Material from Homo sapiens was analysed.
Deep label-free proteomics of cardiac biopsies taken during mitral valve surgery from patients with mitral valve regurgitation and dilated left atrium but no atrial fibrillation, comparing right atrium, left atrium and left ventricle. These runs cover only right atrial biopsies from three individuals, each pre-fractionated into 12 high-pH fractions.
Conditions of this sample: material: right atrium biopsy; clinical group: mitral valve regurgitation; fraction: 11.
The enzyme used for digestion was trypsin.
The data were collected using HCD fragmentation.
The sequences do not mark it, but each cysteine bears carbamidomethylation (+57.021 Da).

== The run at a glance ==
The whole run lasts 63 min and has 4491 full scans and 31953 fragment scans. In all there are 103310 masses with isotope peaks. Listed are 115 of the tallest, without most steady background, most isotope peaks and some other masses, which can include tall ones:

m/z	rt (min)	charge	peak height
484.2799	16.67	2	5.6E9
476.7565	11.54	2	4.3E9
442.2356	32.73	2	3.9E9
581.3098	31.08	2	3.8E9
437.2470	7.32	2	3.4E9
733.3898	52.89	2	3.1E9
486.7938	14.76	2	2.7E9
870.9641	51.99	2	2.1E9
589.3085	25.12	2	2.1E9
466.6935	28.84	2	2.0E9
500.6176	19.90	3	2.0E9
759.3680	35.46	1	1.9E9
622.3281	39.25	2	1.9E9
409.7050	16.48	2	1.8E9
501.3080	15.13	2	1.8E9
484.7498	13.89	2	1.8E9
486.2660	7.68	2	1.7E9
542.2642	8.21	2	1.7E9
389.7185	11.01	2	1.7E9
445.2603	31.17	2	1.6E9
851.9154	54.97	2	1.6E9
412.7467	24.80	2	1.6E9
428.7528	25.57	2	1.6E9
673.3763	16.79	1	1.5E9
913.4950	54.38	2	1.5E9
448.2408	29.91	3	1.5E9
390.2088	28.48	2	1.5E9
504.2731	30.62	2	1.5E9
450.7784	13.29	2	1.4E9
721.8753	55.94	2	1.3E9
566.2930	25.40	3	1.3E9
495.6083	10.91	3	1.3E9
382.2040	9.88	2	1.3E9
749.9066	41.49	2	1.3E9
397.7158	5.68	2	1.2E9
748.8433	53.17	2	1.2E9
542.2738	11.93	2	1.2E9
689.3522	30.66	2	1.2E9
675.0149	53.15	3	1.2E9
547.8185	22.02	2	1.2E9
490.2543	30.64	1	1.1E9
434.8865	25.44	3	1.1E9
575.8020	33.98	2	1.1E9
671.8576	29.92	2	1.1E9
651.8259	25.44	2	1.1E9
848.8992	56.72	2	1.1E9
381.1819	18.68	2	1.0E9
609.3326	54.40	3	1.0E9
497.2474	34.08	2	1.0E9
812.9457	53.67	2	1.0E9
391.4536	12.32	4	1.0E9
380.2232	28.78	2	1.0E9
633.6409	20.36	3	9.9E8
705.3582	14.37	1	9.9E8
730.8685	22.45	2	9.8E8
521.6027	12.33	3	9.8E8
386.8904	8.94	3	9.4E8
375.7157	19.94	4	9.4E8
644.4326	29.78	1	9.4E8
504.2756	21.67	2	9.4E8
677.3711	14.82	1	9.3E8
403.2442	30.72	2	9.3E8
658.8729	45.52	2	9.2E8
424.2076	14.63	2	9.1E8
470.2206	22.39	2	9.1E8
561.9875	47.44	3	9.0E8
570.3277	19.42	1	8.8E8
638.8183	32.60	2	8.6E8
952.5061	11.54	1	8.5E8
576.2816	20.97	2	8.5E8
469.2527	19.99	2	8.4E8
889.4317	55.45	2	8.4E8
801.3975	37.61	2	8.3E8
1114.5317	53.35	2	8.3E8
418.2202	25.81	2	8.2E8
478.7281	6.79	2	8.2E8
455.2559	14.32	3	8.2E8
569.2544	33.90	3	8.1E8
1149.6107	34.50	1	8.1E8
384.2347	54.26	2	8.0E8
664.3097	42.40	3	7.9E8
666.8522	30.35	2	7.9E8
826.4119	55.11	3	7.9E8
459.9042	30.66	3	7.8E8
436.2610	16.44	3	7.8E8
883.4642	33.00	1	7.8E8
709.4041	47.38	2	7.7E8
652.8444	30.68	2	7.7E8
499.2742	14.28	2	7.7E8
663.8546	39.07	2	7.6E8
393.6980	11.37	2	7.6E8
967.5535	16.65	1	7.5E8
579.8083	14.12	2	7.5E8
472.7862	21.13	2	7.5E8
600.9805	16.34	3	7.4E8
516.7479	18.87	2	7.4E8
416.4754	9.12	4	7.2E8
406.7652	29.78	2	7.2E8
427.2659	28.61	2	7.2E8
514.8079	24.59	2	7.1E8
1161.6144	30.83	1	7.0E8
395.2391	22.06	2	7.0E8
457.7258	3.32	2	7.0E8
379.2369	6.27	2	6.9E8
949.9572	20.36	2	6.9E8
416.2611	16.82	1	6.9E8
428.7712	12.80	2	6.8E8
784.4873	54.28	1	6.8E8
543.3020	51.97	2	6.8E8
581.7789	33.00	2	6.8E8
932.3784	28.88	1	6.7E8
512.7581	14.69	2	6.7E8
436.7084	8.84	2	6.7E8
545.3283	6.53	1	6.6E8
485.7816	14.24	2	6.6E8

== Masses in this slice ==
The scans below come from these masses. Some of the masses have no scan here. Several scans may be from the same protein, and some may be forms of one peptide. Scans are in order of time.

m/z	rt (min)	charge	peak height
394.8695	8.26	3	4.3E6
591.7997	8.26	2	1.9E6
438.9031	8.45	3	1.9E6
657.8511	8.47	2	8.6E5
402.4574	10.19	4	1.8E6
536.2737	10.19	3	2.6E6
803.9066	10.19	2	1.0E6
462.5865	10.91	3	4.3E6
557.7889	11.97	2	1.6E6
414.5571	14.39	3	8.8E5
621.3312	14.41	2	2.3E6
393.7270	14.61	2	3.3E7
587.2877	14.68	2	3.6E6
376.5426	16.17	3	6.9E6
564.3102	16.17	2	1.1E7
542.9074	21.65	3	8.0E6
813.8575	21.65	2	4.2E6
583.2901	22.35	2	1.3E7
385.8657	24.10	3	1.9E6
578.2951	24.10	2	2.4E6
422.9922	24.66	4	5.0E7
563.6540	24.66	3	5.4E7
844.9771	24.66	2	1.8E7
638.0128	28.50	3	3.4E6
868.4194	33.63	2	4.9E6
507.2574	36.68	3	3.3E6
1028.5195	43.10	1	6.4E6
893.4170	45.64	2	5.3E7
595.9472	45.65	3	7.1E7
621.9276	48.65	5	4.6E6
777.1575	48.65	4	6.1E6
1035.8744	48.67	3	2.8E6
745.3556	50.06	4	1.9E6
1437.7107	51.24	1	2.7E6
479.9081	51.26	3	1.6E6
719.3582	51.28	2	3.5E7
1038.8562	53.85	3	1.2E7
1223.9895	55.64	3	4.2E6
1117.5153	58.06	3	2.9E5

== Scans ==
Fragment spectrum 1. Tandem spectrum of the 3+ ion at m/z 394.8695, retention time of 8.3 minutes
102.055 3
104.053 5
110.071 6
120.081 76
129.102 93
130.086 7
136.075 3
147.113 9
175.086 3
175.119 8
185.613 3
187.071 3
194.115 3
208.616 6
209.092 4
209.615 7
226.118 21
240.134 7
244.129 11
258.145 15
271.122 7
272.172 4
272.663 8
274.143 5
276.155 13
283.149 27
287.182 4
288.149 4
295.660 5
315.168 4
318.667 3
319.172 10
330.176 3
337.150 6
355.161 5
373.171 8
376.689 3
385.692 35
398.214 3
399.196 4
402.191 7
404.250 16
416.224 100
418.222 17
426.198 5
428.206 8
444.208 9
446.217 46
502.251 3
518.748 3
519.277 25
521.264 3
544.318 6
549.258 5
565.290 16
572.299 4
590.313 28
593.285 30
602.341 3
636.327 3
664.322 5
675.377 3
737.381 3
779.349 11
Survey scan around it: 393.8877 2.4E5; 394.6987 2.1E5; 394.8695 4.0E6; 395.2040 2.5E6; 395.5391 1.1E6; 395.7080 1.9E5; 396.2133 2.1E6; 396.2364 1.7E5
Best candidate: MRGTFADKEK
Confidence in the match: high
Source protein: U2 small nuclear ribonucleoprotein B'' (SNRPB2, P08579)
Peaks accounted for: 102.055 imm E; 104.053 imm M; 120.081 imm F; 129.102 y1-H2O; 130.086 y1-NH3; 147.113 y1; 187.071 int. AD; 194.115 y3-NH3^2+; 244.129 int. DK; 258.145 y2-H2O; 271.122 b2-NH3; 276.155 y2; 288.149 b2; 295.660 y5^2+; 315.168 int. ADK; 355.161 int. DKE-H2O; 373.171 int. DKE; 404.250 y3; 418.222 a4; 428.206 b4-H2O; 444.208 int. ADKE; 446.217 b4; 502.251 y4-NH3; 518.748 b9^2+; 519.277 y4; 565.290 a5; 572.299 y5-H2O; 590.313 y5; 593.285 b5; 636.327 a6; 664.322 b6; 737.381 y6; 779.349 b7

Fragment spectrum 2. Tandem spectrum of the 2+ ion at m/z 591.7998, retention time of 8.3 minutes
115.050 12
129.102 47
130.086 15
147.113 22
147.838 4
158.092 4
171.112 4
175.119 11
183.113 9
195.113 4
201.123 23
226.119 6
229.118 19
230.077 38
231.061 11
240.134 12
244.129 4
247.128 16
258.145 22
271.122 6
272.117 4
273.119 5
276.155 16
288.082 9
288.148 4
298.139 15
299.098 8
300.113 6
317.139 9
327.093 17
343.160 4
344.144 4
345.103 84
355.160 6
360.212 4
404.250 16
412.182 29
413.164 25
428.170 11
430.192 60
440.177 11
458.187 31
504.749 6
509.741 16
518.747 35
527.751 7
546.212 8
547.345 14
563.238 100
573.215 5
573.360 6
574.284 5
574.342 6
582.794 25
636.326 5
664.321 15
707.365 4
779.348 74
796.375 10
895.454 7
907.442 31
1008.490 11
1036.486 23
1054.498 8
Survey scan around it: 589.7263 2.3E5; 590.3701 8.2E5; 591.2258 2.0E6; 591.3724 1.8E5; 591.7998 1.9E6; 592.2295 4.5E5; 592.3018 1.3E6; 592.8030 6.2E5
The same neutral mass as scan 1, in a different charge state and at about the same time. The peaks in common include that scan's b2, b6, b7, b9^2+, y1, y2 and y3.
Best candidate: MRGTFADKEK
Confidence in the match: high
Source protein: U2 small nuclear ribonucleoprotein B'' (SNRPB2, P08579)
Peaks accounted for: 129.102 y1-H2O; 130.086 y1-NH3; 147.113 y1; 258.145 y2-H2O; 271.122 b2-NH3; 276.155 y2; 288.148 b2; 404.250 y3; 509.741 b9-H2O^2+; 518.747 b9^2+; 582.794 p-H2O^2+; 636.326 a6; 664.321 b6; 779.348 b7; 895.454 y8; 907.442 b8; 1008.490 a9; 1036.486 b9

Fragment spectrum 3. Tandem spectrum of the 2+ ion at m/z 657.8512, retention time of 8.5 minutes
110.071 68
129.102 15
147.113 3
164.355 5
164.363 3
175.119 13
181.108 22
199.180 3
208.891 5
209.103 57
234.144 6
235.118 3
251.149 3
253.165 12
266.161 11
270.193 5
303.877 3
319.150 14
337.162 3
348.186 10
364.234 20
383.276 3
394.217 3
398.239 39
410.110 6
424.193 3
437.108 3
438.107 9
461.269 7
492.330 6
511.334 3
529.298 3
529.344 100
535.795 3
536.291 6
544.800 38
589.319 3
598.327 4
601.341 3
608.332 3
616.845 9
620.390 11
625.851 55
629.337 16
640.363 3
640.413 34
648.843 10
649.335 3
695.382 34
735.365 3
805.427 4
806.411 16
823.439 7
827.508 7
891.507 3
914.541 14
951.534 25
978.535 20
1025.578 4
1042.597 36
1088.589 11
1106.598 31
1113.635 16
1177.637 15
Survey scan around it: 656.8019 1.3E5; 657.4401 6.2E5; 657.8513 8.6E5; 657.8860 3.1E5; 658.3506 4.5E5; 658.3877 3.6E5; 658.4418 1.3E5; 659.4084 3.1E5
Best candidate: HAQSGTIM[+15.9949]AVKR
Confidence in the match: fairly high
Source protein: Dual specificity mitogen-activated protein kinase kinase 3 (MAP2K3, P46734)
Peaks accounted for: 110.071 imm H; 175.119 y1; 181.108 a2; 209.103 b2; 319.150 b3-H2O; 337.162 b3; 424.193 b4; 544.800 y10-H2O^2+; 589.319 y11^2+; 625.851 p-CH4SO^2+; 648.843 p-H2O^2+; 649.335 p-NH3^2+; 827.508 y8-CH4SO; 891.507 y8; 914.541 y9-CH4SO; 978.535 y9; 1042.597 y10-CH4SO; 1088.589 y10-H2O; 1106.598 y10; 1113.635 y11-CH4SO; 1177.637 y11

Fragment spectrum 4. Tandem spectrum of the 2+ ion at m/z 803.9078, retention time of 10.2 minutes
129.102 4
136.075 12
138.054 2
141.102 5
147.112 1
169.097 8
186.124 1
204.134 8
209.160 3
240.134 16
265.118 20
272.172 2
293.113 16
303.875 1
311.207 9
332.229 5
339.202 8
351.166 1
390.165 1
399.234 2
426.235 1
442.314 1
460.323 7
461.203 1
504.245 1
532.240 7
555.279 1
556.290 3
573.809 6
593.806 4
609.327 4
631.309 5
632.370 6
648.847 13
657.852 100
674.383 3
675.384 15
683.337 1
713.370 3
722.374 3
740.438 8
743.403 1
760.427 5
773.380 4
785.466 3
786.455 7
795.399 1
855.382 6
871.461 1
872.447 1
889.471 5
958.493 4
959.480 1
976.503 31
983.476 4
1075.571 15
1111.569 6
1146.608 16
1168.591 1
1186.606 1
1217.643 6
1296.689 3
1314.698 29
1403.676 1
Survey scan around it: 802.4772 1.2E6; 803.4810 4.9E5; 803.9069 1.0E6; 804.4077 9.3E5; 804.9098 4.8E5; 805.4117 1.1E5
Best candidate: YEPAAVSEQGDKKGK
Confidence in the match: high
Source protein: Sodium/potassium-transporting ATPase subunit alpha-1 (ATP1A1, P05023)
Peaks accounted for: 129.102 y1-H2O; 136.075 imm Y; 141.102 int. PA-CO; 147.112 y1; 169.097 int. PA; 186.124 y2-H2O; 204.134 y2; 240.134 int. PAA; 265.118 a2; 293.113 b2; 332.229 y3; 339.202 int. PAAV; 390.165 b3; 426.235 int. PAAVS; 442.314 y4-H2O; 460.323 y4; 461.203 b4; 504.245 a5; 532.240 b5; 555.279 int. PAAVSE; 573.809 y11^2+; 609.327 y12^2+; 631.309 b6; 632.370 y6; 648.847 y13-H2O^2+; 657.852 y13^2+; 713.370 y14-H2O^2+; 722.374 y14^2+; 743.403 y7-NH3; 760.427 y7; 795.399 p-NH3^2+; 871.461 y8-H2O; 872.447 y8-NH3; 889.471 y8; 958.493 y9-H2O; 959.480 y9-NH3; 976.503 y9; 1075.571 y10; 1146.608 y11; 1217.643 y12; 1296.689 y13-H2O; 1314.698 y13; 1403.676 b13

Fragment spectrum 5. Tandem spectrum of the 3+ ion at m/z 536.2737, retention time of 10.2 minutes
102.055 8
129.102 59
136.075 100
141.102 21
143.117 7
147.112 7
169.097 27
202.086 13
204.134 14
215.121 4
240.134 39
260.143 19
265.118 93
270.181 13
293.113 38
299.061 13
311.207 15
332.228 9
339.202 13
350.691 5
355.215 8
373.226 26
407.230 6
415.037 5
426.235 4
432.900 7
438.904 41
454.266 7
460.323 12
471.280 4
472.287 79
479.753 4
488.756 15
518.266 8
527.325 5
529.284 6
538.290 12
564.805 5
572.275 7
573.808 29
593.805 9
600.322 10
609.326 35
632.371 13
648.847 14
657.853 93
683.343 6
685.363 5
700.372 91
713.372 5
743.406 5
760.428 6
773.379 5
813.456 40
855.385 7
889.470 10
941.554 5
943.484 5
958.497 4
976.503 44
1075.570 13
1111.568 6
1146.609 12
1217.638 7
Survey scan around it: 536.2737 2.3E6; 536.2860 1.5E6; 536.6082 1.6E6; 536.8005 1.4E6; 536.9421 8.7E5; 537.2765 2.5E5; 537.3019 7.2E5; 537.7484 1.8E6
Same neutral mass as scan 4, at another charge and at about the same time. The peaks in common include scan 4's y8, y9, y10, y11, y11^2+, y12, y12^2+ and y13^2+.
Best candidate: YEPAAVSEQGDKKGK
Confidence in the match: high
Source protein: Sodium/potassium-transporting ATPase subunit alpha-1 (ATP1A1, P05023)
Peaks accounted for: 102.055 imm E; 129.102 y1-H2O; 136.075 imm Y; 141.102 int. PA-CO; 147.112 y1; 169.097 int. PA; 204.134 y2; 240.134 int. PAA; 265.118 a2; 293.113 b2; 332.228 y3; 339.202 int. PAAV; 426.235 int. PAAVS; 438.904 y13^3+; 460.323 y4; 479.753 y9-H2O^2+; 488.756 y9^2+; 529.284 y10-H2O^2+; 538.290 y10^2+; 564.805 y11-H2O^2+; 573.808 y11^2+; 600.322 y12-H2O^2+; 609.326 y12^2+; 632.371 y6; 648.847 y13-H2O^2+; 657.853 y13^2+; 713.372 y14-H2O^2+; 743.406 y7-NH3; 760.428 y7; 889.470 y8; 958.497 y9-H2O; 976.503 y9; 1075.570 y10; 1146.609 y11; 1217.638 y12
Likely interfering peptide: MKLPGRENK/2 at m/z 536.80, with 260.143 b2; 373.226 b3; 700.372 y6; 813.456 y7; 941.554 y8

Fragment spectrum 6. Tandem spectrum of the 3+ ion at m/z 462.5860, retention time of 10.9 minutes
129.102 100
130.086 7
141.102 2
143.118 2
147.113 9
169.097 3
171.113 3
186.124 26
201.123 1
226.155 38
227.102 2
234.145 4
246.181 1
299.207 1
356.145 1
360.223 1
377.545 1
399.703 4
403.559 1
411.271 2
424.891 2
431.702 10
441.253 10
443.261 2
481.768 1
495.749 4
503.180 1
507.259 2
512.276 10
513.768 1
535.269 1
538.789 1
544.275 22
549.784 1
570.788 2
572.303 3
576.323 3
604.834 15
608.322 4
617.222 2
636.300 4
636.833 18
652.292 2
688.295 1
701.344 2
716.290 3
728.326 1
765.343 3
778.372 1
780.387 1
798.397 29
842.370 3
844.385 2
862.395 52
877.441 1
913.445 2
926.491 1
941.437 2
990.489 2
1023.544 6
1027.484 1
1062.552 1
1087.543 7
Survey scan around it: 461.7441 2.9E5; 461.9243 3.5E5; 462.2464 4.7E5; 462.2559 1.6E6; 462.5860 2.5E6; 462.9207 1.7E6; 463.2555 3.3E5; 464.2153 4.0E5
Best candidate: LGKPKPEEM[+15.9949]NVK
Confidence in the match: high
Source protein: Myosin light chain 4 (MYL4, P12829)
Peaks accounted for: 129.102 y1-H2O; 130.086 y1-NH3; 141.102 b3-H2O^2+; 143.118 a2; 147.113 y1; 171.113 b2; 246.181 y2; 299.207 b3; 356.145 int. PEE; 360.223 y3; 399.703 y7-CH4SO^2+; 411.271 int. GKPK; 424.891 y11^3+; 431.702 y7^2+; 441.253 p-CH4SO^3+; 443.261 y4-CH4SO; 495.749 y8^2+; 503.180 int. PEEM[+15.9949]; 507.259 y4; 512.276 y9-CH4SO^2+; 513.768 b9^2+; 535.269 y9-H2O^2+; 544.275 y9^2+; 570.788 b10^2+; 572.303 y5-CH4SO; 576.323 y10-CH4SO^2+; 604.834 y11-CH4SO^2+; 608.322 y10^2+; 617.222 int. PEEM[+15.9949]N; 636.300 y5; 636.833 y11^2+; 701.344 y6-CH4SO; 716.290 int. PEEM[+15.9949]NV; 728.326 int. PKPEEM[+15.9949]; 765.343 y6; 798.397 y7-CH4SO; 844.385 y7-H2O; 862.395 y7; 926.491 y8-CH4SO; 990.489 y8; 1023.544 y9-CH4SO; 1087.543 y9

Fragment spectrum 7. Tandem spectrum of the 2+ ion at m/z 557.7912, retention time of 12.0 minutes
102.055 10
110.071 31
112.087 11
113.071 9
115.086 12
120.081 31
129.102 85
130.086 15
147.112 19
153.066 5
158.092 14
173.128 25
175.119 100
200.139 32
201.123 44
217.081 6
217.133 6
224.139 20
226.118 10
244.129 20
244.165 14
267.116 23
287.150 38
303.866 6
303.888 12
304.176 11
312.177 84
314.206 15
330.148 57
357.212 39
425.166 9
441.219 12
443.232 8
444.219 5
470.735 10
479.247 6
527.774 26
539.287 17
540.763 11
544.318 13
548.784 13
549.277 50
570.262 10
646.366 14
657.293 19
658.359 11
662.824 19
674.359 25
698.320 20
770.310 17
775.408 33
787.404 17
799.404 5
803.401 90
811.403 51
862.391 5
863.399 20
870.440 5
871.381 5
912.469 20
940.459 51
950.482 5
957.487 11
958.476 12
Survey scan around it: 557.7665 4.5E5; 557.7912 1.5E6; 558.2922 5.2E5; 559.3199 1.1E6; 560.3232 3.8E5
Best candidate: FRIQEEHR
Confidence in the match: high
Source protein: Ankyrin repeat and SAM domain-containing protein 1A (ANKS1A, Q92625)
Peaks accounted for: 102.055 imm E; 110.071 imm H; 112.087 imm R-NH3; 120.081 imm F; 158.092 y1-NH3; 175.119 y1; 287.150 b2-NH3; 304.176 b2; 312.177 y2; 441.219 y3; 470.735 b7^2+; 548.784 p-H2O^2+; 549.277 p-NH3^2+; 570.262 y4; 646.366 a5; 674.359 b5; 698.320 y5; 775.408 a6; 803.401 b6; 811.403 y6; 912.469 a7; 940.459 b7; 950.482 y7-NH3

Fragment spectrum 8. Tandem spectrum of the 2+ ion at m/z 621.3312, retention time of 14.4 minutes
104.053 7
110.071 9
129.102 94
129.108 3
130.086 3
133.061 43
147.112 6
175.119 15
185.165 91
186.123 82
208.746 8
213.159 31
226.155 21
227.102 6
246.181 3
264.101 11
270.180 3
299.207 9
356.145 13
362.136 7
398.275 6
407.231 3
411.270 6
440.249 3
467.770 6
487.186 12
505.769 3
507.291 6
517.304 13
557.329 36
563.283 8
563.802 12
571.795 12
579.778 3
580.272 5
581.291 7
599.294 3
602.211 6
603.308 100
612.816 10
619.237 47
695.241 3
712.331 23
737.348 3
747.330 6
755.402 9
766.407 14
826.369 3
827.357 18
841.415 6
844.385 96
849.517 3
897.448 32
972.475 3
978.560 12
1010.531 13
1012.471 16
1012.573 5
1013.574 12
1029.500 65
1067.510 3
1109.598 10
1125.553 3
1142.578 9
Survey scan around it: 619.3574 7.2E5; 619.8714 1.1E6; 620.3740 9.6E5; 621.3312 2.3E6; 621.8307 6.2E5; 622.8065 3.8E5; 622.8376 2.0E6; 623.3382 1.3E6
Best candidate: VLGKPKPEEMN
Confidence in the match: high
Source protein: Myosin light chain 4 (MYL4, P12829)
Peaks accounted for: 104.053 imm M; 133.061 y1; 185.165 a2; 186.123 int. GK; 213.159 b2; 226.155 int. KP; 227.102 int. PE; 264.101 y2; 270.180 b3; 299.207 int. LGK; 356.145 int. PEE; 398.275 b4; 411.270 int. GKPK; 487.186 int. PEEM; 563.283 y10-NH3^2+; 571.795 y10^2+; 581.291 int. PKPEE; 602.211 y5-NH3; 612.816 p-NH3^2+; 619.237 y5; 712.331 int. PKPEEM; 747.330 y6; 826.369 y7-H2O; 827.357 y7-NH3; 844.385 y7; 849.517 b8; 972.475 y8; 978.560 b9; 1012.471 y9-NH3; 1029.500 y9; 1109.598 b10; 1125.553 y10-NH3; 1142.578 y10

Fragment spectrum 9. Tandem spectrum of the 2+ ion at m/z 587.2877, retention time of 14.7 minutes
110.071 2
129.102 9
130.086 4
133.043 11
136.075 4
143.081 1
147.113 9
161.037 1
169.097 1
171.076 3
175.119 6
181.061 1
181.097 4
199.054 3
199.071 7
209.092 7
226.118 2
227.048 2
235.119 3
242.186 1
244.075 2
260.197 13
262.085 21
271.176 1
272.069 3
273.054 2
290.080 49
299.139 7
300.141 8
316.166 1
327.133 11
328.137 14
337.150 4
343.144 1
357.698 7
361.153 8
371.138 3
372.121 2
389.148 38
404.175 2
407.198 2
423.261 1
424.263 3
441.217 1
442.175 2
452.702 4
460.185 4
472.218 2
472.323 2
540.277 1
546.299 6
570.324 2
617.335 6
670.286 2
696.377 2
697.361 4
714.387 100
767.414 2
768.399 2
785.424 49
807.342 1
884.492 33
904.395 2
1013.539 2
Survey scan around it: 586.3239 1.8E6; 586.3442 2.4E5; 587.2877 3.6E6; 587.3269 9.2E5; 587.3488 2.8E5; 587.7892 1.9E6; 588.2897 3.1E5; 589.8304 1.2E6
Best candidate: CEVAPAGSQVR
Confidence in the match: high
Source protein: Obscurin-like protein 1 (OBSL1, O75147)
Peaks accounted for: 133.043 a1; 169.097 int. AP; 175.119 y1; 226.118 int. PAG; 262.085 a2; 272.069 b2-H2O; 290.080 b2; 357.698 y7^2+; 361.153 a3; 371.138 b3-H2O; 389.148 b3; 442.175 b4-H2O; 460.185 b4; 540.277 int. PAGSQV; 546.299 y5; 617.335 y6; 696.377 y7-H2O; 697.361 y7-NH3; 714.387 y7; 767.414 y8-H2O; 768.399 y8-NH3; 785.424 y8; 884.492 y9; 1013.539 y10

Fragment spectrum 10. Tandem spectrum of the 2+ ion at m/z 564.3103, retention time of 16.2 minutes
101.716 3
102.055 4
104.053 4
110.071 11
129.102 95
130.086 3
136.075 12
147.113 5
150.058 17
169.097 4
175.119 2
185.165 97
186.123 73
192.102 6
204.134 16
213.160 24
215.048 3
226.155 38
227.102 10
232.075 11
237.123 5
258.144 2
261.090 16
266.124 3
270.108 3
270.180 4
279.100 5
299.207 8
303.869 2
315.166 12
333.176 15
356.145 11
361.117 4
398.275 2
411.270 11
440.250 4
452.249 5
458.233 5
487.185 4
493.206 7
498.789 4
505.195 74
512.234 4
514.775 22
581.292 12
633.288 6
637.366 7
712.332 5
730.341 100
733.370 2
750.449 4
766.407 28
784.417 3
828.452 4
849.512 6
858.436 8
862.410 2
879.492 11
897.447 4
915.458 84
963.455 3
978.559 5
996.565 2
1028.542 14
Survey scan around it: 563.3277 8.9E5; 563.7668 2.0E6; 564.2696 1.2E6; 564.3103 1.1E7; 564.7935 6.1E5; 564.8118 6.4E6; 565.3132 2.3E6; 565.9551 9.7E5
Relative to scan 8, the neutral mass is about 114.04 Da lighter. Shared peaks include that scan's b2, b3, b4, b8 and b9. Moved by the same mass: scan 8's y2 to 150.058 (y1 here), y5 to 505.195 (y4 here), y6 to 633.288 (y5 here), y7 to 730.341 (y6 here), y8 to 858.436 (y7 here).
Best candidate: VLGKPKPEEM
Confidence in the match: high
Source protein: Myosin light chain 4 (MYL4, P12829)
Peaks accounted for: 102.055 imm E; 104.053 imm M; 150.058 y1; 185.165 a2; 186.123 int. GK; 213.160 b2; 226.155 int. KP; 227.102 int. PE; 261.090 y2-H2O; 270.180 b3; 279.100 y2; 299.207 int. LGK; 356.145 int. PEE; 398.275 b4; 411.270 int. GKPK; 452.249 int. PKPE; 458.233 y8^2+; 487.185 y4-H2O; 505.195 y4; 514.775 y9^2+; 581.292 int. PKPEE; 633.288 y5; 712.332 y6-H2O; 730.341 y6; 849.512 b8; 858.436 y7; 897.447 y8-H2O; 915.458 y8; 978.559 b9; 1028.542 y9

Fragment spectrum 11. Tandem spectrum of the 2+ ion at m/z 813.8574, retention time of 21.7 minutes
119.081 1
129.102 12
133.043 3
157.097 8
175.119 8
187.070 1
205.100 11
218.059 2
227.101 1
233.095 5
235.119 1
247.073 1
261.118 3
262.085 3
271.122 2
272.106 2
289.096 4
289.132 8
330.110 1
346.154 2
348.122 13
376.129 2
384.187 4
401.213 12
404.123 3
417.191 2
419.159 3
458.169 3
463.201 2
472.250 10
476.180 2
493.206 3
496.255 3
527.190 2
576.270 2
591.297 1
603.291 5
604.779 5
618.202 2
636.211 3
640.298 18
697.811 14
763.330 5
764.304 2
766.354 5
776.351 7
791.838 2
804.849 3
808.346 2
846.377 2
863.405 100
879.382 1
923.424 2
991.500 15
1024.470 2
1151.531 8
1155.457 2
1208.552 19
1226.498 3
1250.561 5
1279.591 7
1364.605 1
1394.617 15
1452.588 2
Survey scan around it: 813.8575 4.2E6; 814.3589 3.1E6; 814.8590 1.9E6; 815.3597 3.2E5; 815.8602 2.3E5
Best candidate: TMDAGCKPYMAPER
Confidence in the match: high
Source protein: Dual specificity mitogen-activated protein kinase kinase 3 (MAP2K3, P46734)
Peaks accounted for: 133.043 imm C(cam); 175.119 y1; 187.070 int. DA; 205.100 a2; 218.059 int. GC; 227.101 int. PE; 233.095 b2; 247.073 int. MD; 289.096 int. AGC; 289.132 int. CK; 330.110 b3-H2O; 346.154 int. GCK; 348.122 b3; 384.187 y3-NH3; 401.213 y3; 404.123 int. DAGC; 417.191 int. AGCK; 419.159 b4; 458.169 b5-H2O; 463.201 int. PYMA; 472.250 y4; 476.180 b5; 496.255 y8^2+; 576.270 y9^2+; 603.291 y5; 604.779 y10^2+; 618.202 b6-H2O; 636.211 b6; 640.298 y11^2+; 697.811 y12^2+; 763.330 y13^2+; 764.304 b7; 766.354 y6; 804.849 p-H2O^2+; 846.377 y7-NH3; 863.405 y7; 991.500 y8; 1151.531 y9; 1155.457 b10; 1208.552 y10; 1226.498 b11; 1279.591 y11; 1394.617 y12; 1452.588 b13

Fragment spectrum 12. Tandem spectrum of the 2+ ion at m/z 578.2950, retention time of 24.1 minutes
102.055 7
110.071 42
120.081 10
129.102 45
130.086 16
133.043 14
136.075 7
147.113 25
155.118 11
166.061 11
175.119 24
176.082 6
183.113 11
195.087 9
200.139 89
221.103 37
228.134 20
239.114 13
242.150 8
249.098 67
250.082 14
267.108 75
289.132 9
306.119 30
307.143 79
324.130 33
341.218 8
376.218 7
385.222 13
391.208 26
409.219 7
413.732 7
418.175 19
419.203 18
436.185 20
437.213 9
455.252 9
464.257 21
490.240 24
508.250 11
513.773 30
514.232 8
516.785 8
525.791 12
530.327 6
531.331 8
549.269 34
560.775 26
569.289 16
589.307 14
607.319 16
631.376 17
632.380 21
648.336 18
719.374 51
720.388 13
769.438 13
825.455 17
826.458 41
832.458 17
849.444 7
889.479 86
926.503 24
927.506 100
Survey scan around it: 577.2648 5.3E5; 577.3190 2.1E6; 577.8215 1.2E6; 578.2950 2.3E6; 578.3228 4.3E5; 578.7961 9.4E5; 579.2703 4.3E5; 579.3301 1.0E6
Best candidate: EHGIAVLECK
Confidence in the match: high
Source protein: Obscurin-like protein 1 (OBSL1, O75147)
Peaks accounted for: 102.055 a1; 110.071 imm H; 129.102 y1-H2O; 130.086 y1-NH3; 133.043 imm C(cam); 147.113 y1; 195.087 int. HG; 239.114 a2; 242.150 int. GIA; 249.098 b2-H2O; 267.108 b2; 289.132 y2-H2O; 306.119 b3-H2O; 307.143 y2; 324.130 b3; 341.218 int. GIAV; 409.219 a4; 418.175 y3-H2O; 419.203 b4-H2O; 436.185 y3; 437.213 b4; 490.240 b5-H2O; 508.250 b5; 513.773 y9^2+; 549.269 y4; 569.289 p-H2O^2+; 589.307 b6-H2O; 607.319 b6; 648.336 y5; 719.374 y6; 832.458 y7; 849.444 b8; 889.479 y8
Likely interfering peptide: NITGHTLLER/2 at m/z 577.32, with 175.119 y1; 228.134 b2; 530.327 y4; 631.376 y5; 825.455 y7; 926.503 y8

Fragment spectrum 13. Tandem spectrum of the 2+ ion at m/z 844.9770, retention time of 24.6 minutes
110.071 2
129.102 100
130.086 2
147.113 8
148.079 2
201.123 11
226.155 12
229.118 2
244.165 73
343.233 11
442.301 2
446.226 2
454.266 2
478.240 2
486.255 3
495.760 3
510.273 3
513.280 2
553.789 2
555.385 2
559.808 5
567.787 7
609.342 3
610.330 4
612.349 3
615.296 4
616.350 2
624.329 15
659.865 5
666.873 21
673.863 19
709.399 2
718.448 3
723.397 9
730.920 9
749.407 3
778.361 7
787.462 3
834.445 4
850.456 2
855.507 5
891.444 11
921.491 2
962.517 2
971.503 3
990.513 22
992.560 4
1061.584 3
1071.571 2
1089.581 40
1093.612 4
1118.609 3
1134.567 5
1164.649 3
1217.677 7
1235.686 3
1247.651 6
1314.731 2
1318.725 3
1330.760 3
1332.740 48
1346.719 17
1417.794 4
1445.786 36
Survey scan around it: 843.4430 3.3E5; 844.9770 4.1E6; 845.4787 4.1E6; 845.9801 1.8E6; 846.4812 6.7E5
Best candidate: DIKPAATHHYLVVPK
Confidence in the match: high
Source protein: Adenosine 5'-monophosphoramidase HINT3 (HINT3, Q9NQE9)
Peaks accounted for: 110.071 imm H; 129.102 y1-H2O; 130.086 y1-NH3; 147.113 y1; 201.123 a2; 226.155 y2-H2O; 229.118 b2; 244.165 y2; 343.233 y3; 442.301 y4; 454.266 b4; 478.240 int. PAATH; 486.255 b9^2+; 513.280 int. HYLV; 555.385 y5; 567.787 b10^2+; 609.342 y11-H2O^2+; 615.296 int. PAATHH; 624.329 b11^2+; 666.873 y12^2+; 673.863 b12^2+; 718.448 y6; 723.397 b13^2+; 730.920 y13^2+; 787.462 y14^2+; 834.445 b8; 855.507 y7; 971.503 b9; 992.560 y8; 1093.612 y9; 1134.567 b10; 1164.649 y10; 1217.677 y11-H2O; 1235.686 y11; 1247.651 b11; 1314.731 y12-H2O; 1318.725 a12; 1332.740 y12; 1346.719 b12; 1417.794 a13; 1445.786 b13

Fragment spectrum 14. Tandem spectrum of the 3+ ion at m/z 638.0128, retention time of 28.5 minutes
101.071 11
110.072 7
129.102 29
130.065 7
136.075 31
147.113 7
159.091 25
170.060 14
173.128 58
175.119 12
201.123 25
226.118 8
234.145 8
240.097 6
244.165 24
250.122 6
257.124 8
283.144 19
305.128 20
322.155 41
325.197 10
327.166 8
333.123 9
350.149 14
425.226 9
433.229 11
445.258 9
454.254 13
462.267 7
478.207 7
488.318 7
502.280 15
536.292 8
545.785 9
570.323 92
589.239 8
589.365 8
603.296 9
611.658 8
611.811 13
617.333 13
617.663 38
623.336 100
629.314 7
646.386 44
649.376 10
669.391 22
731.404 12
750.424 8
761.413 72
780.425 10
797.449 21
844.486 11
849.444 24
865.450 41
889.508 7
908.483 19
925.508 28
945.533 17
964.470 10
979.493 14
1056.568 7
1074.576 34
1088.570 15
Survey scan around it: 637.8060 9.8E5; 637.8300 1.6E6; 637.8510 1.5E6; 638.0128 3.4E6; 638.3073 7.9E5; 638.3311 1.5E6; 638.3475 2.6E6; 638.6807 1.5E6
Best candidate: KYFPLTASEVLSM[+15.9949]RPR via the M+1 peak
Confidence in the match: low
Source protein: Ankyrin repeat and SAM domain-containing protein 1A (ANKS1A, Q92625), if the peptide is right
Peaks accounted for: 136.075 imm Y; 175.119 y1; 325.197 b5^2+; 502.280 y8^2+; 536.292 b4; 545.785 y9^2+; 649.376 b5; 750.424 b6; 908.483 b8

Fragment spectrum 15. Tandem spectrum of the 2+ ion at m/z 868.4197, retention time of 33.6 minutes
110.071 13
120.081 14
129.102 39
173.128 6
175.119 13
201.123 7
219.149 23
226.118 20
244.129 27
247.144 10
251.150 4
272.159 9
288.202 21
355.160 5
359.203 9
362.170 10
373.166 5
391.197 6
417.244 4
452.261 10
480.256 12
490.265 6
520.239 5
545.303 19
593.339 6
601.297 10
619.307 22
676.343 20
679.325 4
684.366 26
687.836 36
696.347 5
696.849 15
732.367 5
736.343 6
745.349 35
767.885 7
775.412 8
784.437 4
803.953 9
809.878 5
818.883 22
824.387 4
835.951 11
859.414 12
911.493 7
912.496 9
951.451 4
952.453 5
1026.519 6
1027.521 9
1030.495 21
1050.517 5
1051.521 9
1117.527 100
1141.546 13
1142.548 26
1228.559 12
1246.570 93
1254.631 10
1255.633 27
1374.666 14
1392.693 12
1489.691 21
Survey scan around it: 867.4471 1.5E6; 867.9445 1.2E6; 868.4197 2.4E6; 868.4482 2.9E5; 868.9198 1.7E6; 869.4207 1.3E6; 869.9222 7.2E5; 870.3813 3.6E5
Best candidate: VFDKESN[-17.0265]GTVMGAELR
Confidence in the match: medium
Source protein: Myosin light chain 4 (MYL4, P12829), if the peptide is right
Peaks accounted for: 120.081 imm F; 173.128 int. TV-CO; 175.119 y1; 201.123 int. TV; 219.149 a2; 244.129 int. DK; 247.144 b2; 288.202 y2; 355.160 int. N[-17.0265]GTV; 362.170 b3; 391.197 int. FDK; 417.244 y3; 490.265 b4; 520.239 int. FDKE; 545.303 y5; 601.297 b5-H2O; 619.307 b5; 676.343 y6; 679.325 y13-NH3^2+; 687.836 y13^2+; 736.343 y14-H2O^2+; 745.349 y14^2+; 775.412 y7; 809.878 y15-H2O^2+; 818.883 y15^2+; 859.414 p-H2O^2+; 1030.495 y10; 1117.527 y11; 1228.559 y12-H2O; 1246.570 y12; 1374.666 y13; 1489.691 y14

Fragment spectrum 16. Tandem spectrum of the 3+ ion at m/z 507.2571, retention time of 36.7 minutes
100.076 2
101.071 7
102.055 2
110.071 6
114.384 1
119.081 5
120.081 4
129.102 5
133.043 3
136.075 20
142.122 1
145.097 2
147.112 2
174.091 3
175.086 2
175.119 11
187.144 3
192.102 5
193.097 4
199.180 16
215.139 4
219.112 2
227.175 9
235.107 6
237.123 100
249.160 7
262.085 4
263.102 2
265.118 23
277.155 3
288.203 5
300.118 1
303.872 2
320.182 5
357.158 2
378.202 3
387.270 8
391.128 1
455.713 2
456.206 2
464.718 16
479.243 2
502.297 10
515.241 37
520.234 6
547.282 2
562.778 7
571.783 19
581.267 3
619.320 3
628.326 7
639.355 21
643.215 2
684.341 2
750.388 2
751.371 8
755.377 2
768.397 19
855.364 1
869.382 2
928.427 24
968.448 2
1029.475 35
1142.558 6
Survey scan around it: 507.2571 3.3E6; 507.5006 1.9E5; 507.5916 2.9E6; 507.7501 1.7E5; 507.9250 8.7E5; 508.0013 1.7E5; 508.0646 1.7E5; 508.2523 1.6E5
Best candidate: TYILTCEHDVLR
Confidence in the match: high
Source protein: Neutral cholesterol ester hydrolase 1 (NCEH1, Q6PIU2)
Peaks accounted for: 102.055 imm E; 110.071 imm H; 133.043 imm C(cam); 136.075 imm Y; 175.119 y1; 187.144 int. LT-CO; 199.180 int. IL-CO; 215.139 int. LT; 227.175 int. IL; 237.123 a2; 249.160 int. YI-CO; 262.085 int. TC; 265.118 b2; 277.155 int. YI; 288.203 y2; 320.182 y5^2+; 378.202 b3; 387.270 y3; 391.128 int. TCE; 455.713 y7-H2O^2+; 456.206 y7-NH3^2+; 464.718 y7^2+; 502.297 y4; 515.241 y8^2+; 562.778 y9-H2O^2+; 571.783 y9^2+; 619.320 y10-H2O^2+; 628.326 y10^2+; 639.355 y5; 750.388 y6-H2O; 751.371 y6-NH3; 768.397 y6; 928.427 y7; 1029.475 y8; 1142.558 y9

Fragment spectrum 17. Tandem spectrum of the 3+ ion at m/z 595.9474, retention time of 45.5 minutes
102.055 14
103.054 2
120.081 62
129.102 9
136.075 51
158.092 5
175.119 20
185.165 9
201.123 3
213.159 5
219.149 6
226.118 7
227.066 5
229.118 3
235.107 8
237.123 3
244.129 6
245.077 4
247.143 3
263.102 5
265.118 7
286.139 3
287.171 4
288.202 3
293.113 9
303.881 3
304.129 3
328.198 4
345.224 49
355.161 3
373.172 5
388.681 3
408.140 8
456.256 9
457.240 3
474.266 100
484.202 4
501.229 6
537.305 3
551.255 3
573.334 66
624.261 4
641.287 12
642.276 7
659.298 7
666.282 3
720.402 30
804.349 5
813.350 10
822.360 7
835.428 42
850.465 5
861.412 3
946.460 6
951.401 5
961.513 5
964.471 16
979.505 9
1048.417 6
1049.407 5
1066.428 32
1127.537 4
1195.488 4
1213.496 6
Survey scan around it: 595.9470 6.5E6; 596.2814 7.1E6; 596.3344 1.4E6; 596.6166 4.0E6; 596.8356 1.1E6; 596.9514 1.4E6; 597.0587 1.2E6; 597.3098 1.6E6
Best candidate: N[+0.9840]KEQGTYEDFVEGLR
Confidence in the match: high
Source protein: Myosin light chain 4 (MYL4, P12829)
Peaks accounted for: 102.055 imm E; 120.081 imm F; 136.075 imm Y; 158.092 y1-NH3; 175.119 y1; 201.123 int. VE-CO; 219.149 int. FV-CO; 226.118 b2-H2O; 227.066 int. ED-H2O; 229.118 int. VE; 235.107 int. DF-CO; 237.123 int. TY-CO; 244.129 b2; 245.077 int. ED; 247.143 int. FV; 263.102 int. DF; 265.118 int. TY; 286.139 int. VEG; 287.171 y5^2+; 288.202 y2; 293.113 int. YE; 328.198 y3-NH3; 345.224 y3; 355.161 b3-H2O; 373.172 b3; 408.140 int. YED; 456.256 y4-H2O; 457.240 y4-NH3; 474.266 y4; 484.202 b4-NH3; 501.229 b4; 573.334 y5; 641.287 b6-H2O; 642.276 b6-NH3; 659.298 b6; 720.402 y6; 804.349 b7-H2O; 822.360 b7; 835.428 y7; 946.460 y8-H2O; 951.401 b8; 964.471 y8; 1048.417 b9-H2O; 1049.407 b9-NH3; 1066.428 b9; 1127.537 y9; 1195.488 b10-H2O; 1213.496 b10

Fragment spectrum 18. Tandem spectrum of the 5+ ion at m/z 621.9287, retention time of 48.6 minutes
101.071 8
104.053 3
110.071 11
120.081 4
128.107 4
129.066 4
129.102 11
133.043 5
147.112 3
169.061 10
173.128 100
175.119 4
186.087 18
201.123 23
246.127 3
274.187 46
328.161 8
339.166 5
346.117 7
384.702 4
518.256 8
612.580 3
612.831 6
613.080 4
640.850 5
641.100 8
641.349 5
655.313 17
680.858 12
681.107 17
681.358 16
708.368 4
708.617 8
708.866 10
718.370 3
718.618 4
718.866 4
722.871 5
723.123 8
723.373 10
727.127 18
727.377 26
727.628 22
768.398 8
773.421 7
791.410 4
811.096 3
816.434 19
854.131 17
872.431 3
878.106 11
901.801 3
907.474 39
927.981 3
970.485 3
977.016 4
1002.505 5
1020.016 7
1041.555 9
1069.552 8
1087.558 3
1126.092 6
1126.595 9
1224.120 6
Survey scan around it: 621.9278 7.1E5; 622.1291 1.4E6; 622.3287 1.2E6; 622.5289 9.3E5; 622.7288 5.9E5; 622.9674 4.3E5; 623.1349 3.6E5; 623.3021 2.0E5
Best candidate: TVGQCLETTAQRVPEREALVVLHEDVR
Confidence in the match: fairly high
Source protein: Medium-chain acyl-CoA ligase ACSF2, mitochondrial (ACSF2, Q96CM8)
Peaks accounted for: 101.071 imm Q; 110.071 imm H; 133.043 imm C(cam); 173.128 a2; 175.119 y1; 186.087 int. GQ; 201.123 b2; 274.187 y2; 328.161 y5^2+; 346.117 int. GQC; 384.702 y6^2+; 518.256 y4; 655.313 y5; 768.398 y6; 773.421 y20^3+; 816.434 y21^3+; 854.131 y22^3+; 907.474 y23^3+

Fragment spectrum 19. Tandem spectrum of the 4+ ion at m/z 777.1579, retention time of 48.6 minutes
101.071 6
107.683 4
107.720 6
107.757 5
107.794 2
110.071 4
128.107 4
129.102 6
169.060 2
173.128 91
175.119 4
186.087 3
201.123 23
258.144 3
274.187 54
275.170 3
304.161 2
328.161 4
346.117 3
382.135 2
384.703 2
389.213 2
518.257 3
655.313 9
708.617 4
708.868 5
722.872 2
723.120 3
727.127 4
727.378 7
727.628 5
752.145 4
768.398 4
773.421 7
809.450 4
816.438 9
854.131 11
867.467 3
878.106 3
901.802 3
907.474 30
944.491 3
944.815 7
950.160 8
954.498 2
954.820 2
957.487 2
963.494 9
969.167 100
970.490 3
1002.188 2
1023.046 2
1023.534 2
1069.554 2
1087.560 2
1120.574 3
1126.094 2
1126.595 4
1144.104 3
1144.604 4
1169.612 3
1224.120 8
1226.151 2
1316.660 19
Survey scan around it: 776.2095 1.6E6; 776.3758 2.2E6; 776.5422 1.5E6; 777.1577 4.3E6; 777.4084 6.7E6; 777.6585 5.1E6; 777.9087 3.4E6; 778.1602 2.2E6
The same neutral mass as scan 18, at another charge and at about the same time. The peaks in common include that scan's y5, y5^2+, y6, y6^2+, y20^3+, y21^3+, y22^3+ and y23^3+.
Best candidate: TVGQCLETTAQRVPEREALVVLHEDVR
Confidence in the match: high
Source protein: Medium-chain acyl-CoA ligase ACSF2, mitochondrial (ACSF2, Q96CM8)
Peaks accounted for: 101.071 imm Q; 110.071 imm H; 173.128 a2; 175.119 y1; 186.087 int. GQ; 201.123 b2; 258.144 b3; 274.187 y2; 328.161 y5^2+; 346.117 int. GQC; 382.135 int. HED; 384.703 y6^2+; 389.213 y3; 518.257 y4; 655.313 y5; 727.127 y25^4+; 727.378 y25^4+ M+1; 727.628 y25^4+ M+2; 768.398 y6; 773.421 y20^3+; 816.438 y21^3+; 854.131 y22^3+; 867.467 y7; 907.474 y23^3+; 944.815 b25^3+; 950.160 y24^3+; 969.167 y25^3+; 1002.188 y26^3+; 1169.612 b21^2+; 1226.151 b22^2+

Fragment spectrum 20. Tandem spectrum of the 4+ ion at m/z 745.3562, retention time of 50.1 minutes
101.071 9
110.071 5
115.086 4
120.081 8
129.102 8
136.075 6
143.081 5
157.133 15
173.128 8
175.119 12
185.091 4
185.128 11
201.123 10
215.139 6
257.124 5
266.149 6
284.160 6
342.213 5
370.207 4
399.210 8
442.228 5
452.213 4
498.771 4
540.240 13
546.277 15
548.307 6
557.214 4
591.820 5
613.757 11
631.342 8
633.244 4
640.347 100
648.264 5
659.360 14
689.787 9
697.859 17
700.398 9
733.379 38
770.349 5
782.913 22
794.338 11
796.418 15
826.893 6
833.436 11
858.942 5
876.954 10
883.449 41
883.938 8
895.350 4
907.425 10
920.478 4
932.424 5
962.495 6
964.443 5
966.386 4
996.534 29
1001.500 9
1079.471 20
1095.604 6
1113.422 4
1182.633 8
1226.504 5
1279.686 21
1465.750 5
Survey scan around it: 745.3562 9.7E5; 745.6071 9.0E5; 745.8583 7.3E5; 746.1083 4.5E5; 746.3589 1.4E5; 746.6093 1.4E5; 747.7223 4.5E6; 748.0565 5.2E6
Best candidate: IAQNDHDLGDM[+15.9949]STVADPSVISHLFSHR
Confidence in the match: high
Source protein: Acetyl-coenzyme A synthetase, cytoplasmic (ACSS2, Q9NR19)
Peaks accounted for: 101.071 imm Q; 110.071 imm H; 120.081 imm F; 157.133 a2; 173.128 int. TV-CO; 175.119 y1; 185.091 int. PS; 185.128 b2; 201.123 int. TV; 266.149 int. PSV-H2O; 284.160 int. PSV; 399.210 y3; 442.228 y7^2+; 498.771 y8^2+; 540.240 b10^2+; 546.277 y4; 548.307 y9^2+; 591.820 y10^2+; 613.757 b11^2+; 631.342 y11-H2O^2+; 640.347 y11^2+; 648.264 b12-H2O^2+; 659.360 y5; 697.859 y12^2+; 733.379 y13^2+; 782.913 y14^2+; 794.338 b7; 796.418 y6; 833.436 y15^2+; 876.954 y16^2+; 883.449 y7; 907.425 b8; 964.443 b9; 996.534 y8; 1079.471 b10; 1095.604 y9; 1182.633 y10; 1226.504 b11; 1279.686 y11; 1465.750 y13

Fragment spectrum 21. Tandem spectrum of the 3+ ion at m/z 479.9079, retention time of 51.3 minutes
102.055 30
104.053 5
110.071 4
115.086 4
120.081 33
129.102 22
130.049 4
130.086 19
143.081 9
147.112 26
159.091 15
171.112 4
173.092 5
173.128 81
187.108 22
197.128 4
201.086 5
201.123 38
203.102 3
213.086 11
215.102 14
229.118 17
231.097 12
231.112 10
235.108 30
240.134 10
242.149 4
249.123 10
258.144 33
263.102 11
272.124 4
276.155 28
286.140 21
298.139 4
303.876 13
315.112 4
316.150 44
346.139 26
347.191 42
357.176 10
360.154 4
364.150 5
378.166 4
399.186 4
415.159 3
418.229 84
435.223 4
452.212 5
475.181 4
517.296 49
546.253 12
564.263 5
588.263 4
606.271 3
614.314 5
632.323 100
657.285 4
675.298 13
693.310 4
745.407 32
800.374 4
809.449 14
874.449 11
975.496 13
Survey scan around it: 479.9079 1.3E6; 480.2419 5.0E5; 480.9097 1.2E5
Best candidate: SLDFTELDVAAEK
Confidence in the match: high
Source protein: Angiotensinogen (AGT, P01019)
Peaks accounted for: 102.055 imm E; 115.086 int. AA-CO; 120.081 imm F; 129.102 y1-H2O; 130.086 y1-NH3; 143.081 int. AA; 147.112 y1; 171.112 int. VA; 173.092 int. AE-CO; 173.128 a2; 187.108 int. DV-CO; 201.086 int. AE; 201.123 b2; 203.102 int. TE-CO; 213.086 int. TE-H2O; 215.102 int. DV; 229.118 int. LD; 231.097 int. TE; 231.112 int. FT-H2O; 235.108 int. DF-CO; 242.149 int. VAA; 249.123 int. FT; 258.144 y2-H2O; 263.102 int. DF; 272.124 int. AAE; 276.155 y2; 286.140 int. DVA; 298.139 b3-H2O; 316.150 b3; 346.139 int. DFT-H2O; 347.191 y3; 357.176 int. DVAA; 360.154 int. FTE-H2O; 364.150 int. DFT; 378.166 int. FTE; 418.229 y4; 517.296 y5; 546.253 b5-H2O; 564.263 b5; 614.314 y6-H2O; 632.323 y6; 675.298 b6-H2O; 693.310 b6; 745.407 y7; 874.449 y8; 975.496 y9

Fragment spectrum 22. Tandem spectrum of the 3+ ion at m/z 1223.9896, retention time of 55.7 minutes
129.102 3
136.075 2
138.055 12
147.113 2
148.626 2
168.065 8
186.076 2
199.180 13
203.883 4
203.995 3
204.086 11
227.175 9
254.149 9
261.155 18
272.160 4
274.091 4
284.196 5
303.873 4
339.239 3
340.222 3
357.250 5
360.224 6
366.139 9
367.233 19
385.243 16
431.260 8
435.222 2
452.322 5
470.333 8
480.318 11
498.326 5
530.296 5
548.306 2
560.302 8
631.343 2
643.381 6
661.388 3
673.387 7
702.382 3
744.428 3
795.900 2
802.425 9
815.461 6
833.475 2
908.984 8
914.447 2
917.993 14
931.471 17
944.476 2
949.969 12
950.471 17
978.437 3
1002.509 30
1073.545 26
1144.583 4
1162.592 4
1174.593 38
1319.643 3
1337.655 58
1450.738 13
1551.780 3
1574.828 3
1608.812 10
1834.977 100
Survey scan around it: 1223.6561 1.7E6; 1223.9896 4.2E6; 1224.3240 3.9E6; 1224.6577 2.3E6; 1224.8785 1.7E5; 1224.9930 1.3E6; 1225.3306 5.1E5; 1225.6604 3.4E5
Best candidate: no peptide assigned

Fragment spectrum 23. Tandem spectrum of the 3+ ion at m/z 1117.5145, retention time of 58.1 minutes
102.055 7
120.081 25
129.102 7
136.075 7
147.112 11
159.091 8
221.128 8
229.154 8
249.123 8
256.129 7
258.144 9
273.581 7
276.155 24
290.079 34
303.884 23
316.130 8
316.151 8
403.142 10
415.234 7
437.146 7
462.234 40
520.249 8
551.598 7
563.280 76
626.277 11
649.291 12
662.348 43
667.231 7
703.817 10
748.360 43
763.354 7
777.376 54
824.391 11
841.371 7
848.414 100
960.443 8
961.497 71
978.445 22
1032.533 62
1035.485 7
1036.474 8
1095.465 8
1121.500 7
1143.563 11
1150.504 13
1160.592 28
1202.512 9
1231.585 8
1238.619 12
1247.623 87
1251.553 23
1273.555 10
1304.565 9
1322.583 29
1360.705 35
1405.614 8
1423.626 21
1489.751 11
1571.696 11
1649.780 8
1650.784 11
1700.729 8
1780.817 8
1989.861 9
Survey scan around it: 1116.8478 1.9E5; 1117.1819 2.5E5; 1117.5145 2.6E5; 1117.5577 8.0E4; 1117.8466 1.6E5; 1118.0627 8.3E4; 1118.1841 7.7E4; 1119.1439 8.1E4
Best candidate: GPHDLEVTEGDTATFECELSQALADVTWEK via the M+2 peak
Confidence in the match: high
Source protein: Obscurin-like protein 1 (OBSL1, O75147)
Peaks accounted for: 102.055 imm E; 120.081 imm F; 129.102 y1-H2O; 147.112 y1; 159.091 imm W; 221.128 int. TF-CO; 249.123 int. TF; 258.144 y2-H2O; 276.155 y2; 290.079 int. EC; 316.130 int. WE; 316.151 int. DVT; 403.142 int. TEGD; 437.146 int. FEC; 462.234 y3; 520.249 b5; 563.280 y4; 626.277 b12^2+; 649.291 b6; 662.348 y5; 748.360 b7; 777.376 y6; 841.371 b16-H2O^2+; 848.414 y7; 960.443 b9-H2O; 961.497 y8; 978.445 b9; 1032.533 y9; 1143.563 y10-NH3; 1150.504 b11; 1160.592 y10; 1247.623 y11; 1251.553 b12; 1304.565 b13-H2O; 1322.583 b13; 1360.705 y12; 1405.614 b14-H2O; 1423.626 b14; 1489.751 y13; 1649.780 y14; 1650.784 y14 M+1

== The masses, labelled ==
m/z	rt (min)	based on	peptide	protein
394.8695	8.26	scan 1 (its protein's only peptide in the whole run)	MRGTFADKEK	SNRPB2 (rests on one peptide)
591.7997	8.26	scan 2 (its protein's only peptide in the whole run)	MRGTFADKEK	SNRPB2 (rests on one peptide)
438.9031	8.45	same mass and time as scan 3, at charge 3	HAQSGTIM[+15.9949]AVKR	MAP2K3
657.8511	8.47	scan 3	HAQSGTIM[+15.9949]AVKR	MAP2K3
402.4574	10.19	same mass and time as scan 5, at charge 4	YEPAAVSEQGDKKGK	ATP1A1
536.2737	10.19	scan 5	YEPAAVSEQGDKKGK	ATP1A1
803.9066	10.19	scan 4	YEPAAVSEQGDKKGK	ATP1A1
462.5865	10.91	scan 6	LGKPKPEEM[+15.9949]NVK	MYL4
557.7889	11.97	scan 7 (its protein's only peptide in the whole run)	FRIQEEHR	ANKS1A (rests on one peptide)
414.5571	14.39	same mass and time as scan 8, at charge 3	VLGKPKPEEMN	MYL4
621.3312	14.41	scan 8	VLGKPKPEEMN	MYL4
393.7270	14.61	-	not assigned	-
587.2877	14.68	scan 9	CEVAPAGSQVR	OBSL1
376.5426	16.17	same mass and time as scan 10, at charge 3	VLGKPKPEEM	MYL4
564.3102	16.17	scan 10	VLGKPKPEEM	MYL4
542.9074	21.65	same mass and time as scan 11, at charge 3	TMDAGCKPYMAPER	MAP2K3
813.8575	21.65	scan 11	TMDAGCKPYMAPER	MAP2K3
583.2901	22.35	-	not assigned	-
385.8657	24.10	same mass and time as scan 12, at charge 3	EHGIAVLECK	OBSL1
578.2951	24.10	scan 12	EHGIAVLECK	OBSL1
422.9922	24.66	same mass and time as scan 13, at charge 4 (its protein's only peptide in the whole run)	DIKPAATHHYLVVPK	HINT3 (rests on one peptide)
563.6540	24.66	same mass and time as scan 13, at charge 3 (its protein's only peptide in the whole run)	DIKPAATHHYLVVPK	HINT3 (rests on one peptide)
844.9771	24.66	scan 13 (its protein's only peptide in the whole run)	DIKPAATHHYLVVPK	HINT3 (rests on one peptide)
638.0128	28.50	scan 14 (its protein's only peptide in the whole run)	KYFPLTASEVLSM[+15.9949]RPR via the M+1 peak (only a guess)	ANKS1A, if the peptide is right (rests on one peptide)
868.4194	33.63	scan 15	VFDKESN[-17.0265]GTVMGAELR (uncertain)	MYL4, if the peptide is right
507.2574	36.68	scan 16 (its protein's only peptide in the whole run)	TYILTCEHDVLR	NCEH1 (rests on one peptide)
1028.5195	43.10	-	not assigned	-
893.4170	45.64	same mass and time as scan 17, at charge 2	N[+0.9840]KEQGTYEDFVEGLR	MYL4
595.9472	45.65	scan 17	N[+0.9840]KEQGTYEDFVEGLR	MYL4
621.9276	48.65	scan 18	TVGQCLETTAQRVPEREALVVLHEDVR	ACSF2
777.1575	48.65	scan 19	TVGQCLETTAQRVPEREALVVLHEDVR	ACSF2
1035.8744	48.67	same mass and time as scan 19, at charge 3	TVGQCLETTAQRVPEREALVVLHEDVR	ACSF2
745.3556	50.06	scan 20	IAQNDHDLGDM[+15.9949]STVADPSVISHLFSHR	ACSS2
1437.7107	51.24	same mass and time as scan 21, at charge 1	SLDFTELDVAAEK	AGT
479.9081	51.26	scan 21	SLDFTELDVAAEK	AGT
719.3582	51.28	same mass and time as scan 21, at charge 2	SLDFTELDVAAEK	AGT
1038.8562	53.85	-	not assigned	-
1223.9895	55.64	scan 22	not assigned	-
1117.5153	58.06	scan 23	GPHDLEVTEGDTATFECELSQALADVTWEK via the M+2 peak	OBSL1

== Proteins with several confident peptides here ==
- Scans 3 and 11: 2 peptides of Dual specificity mitogen-activated protein kinase kinase 3 (MAP2K3, P46734). These scans cover residues 83-94 and 222-235 of its 347 residues.
- Scans 6, 8, 10 and 17: 4 peptides of Myosin light chain 4 (MYL4, P12829). These scans cover residues 97-109 and 126-140 of its 197 residues. Scan 15 may belong here too.
- Scans 9, 12 and 23: 3 peptides of Obscurin-like protein 1 (OBSL1, O75147). These scans cover residues 354-363, 1103-1113 and 1634-1663 of its 1896 residues.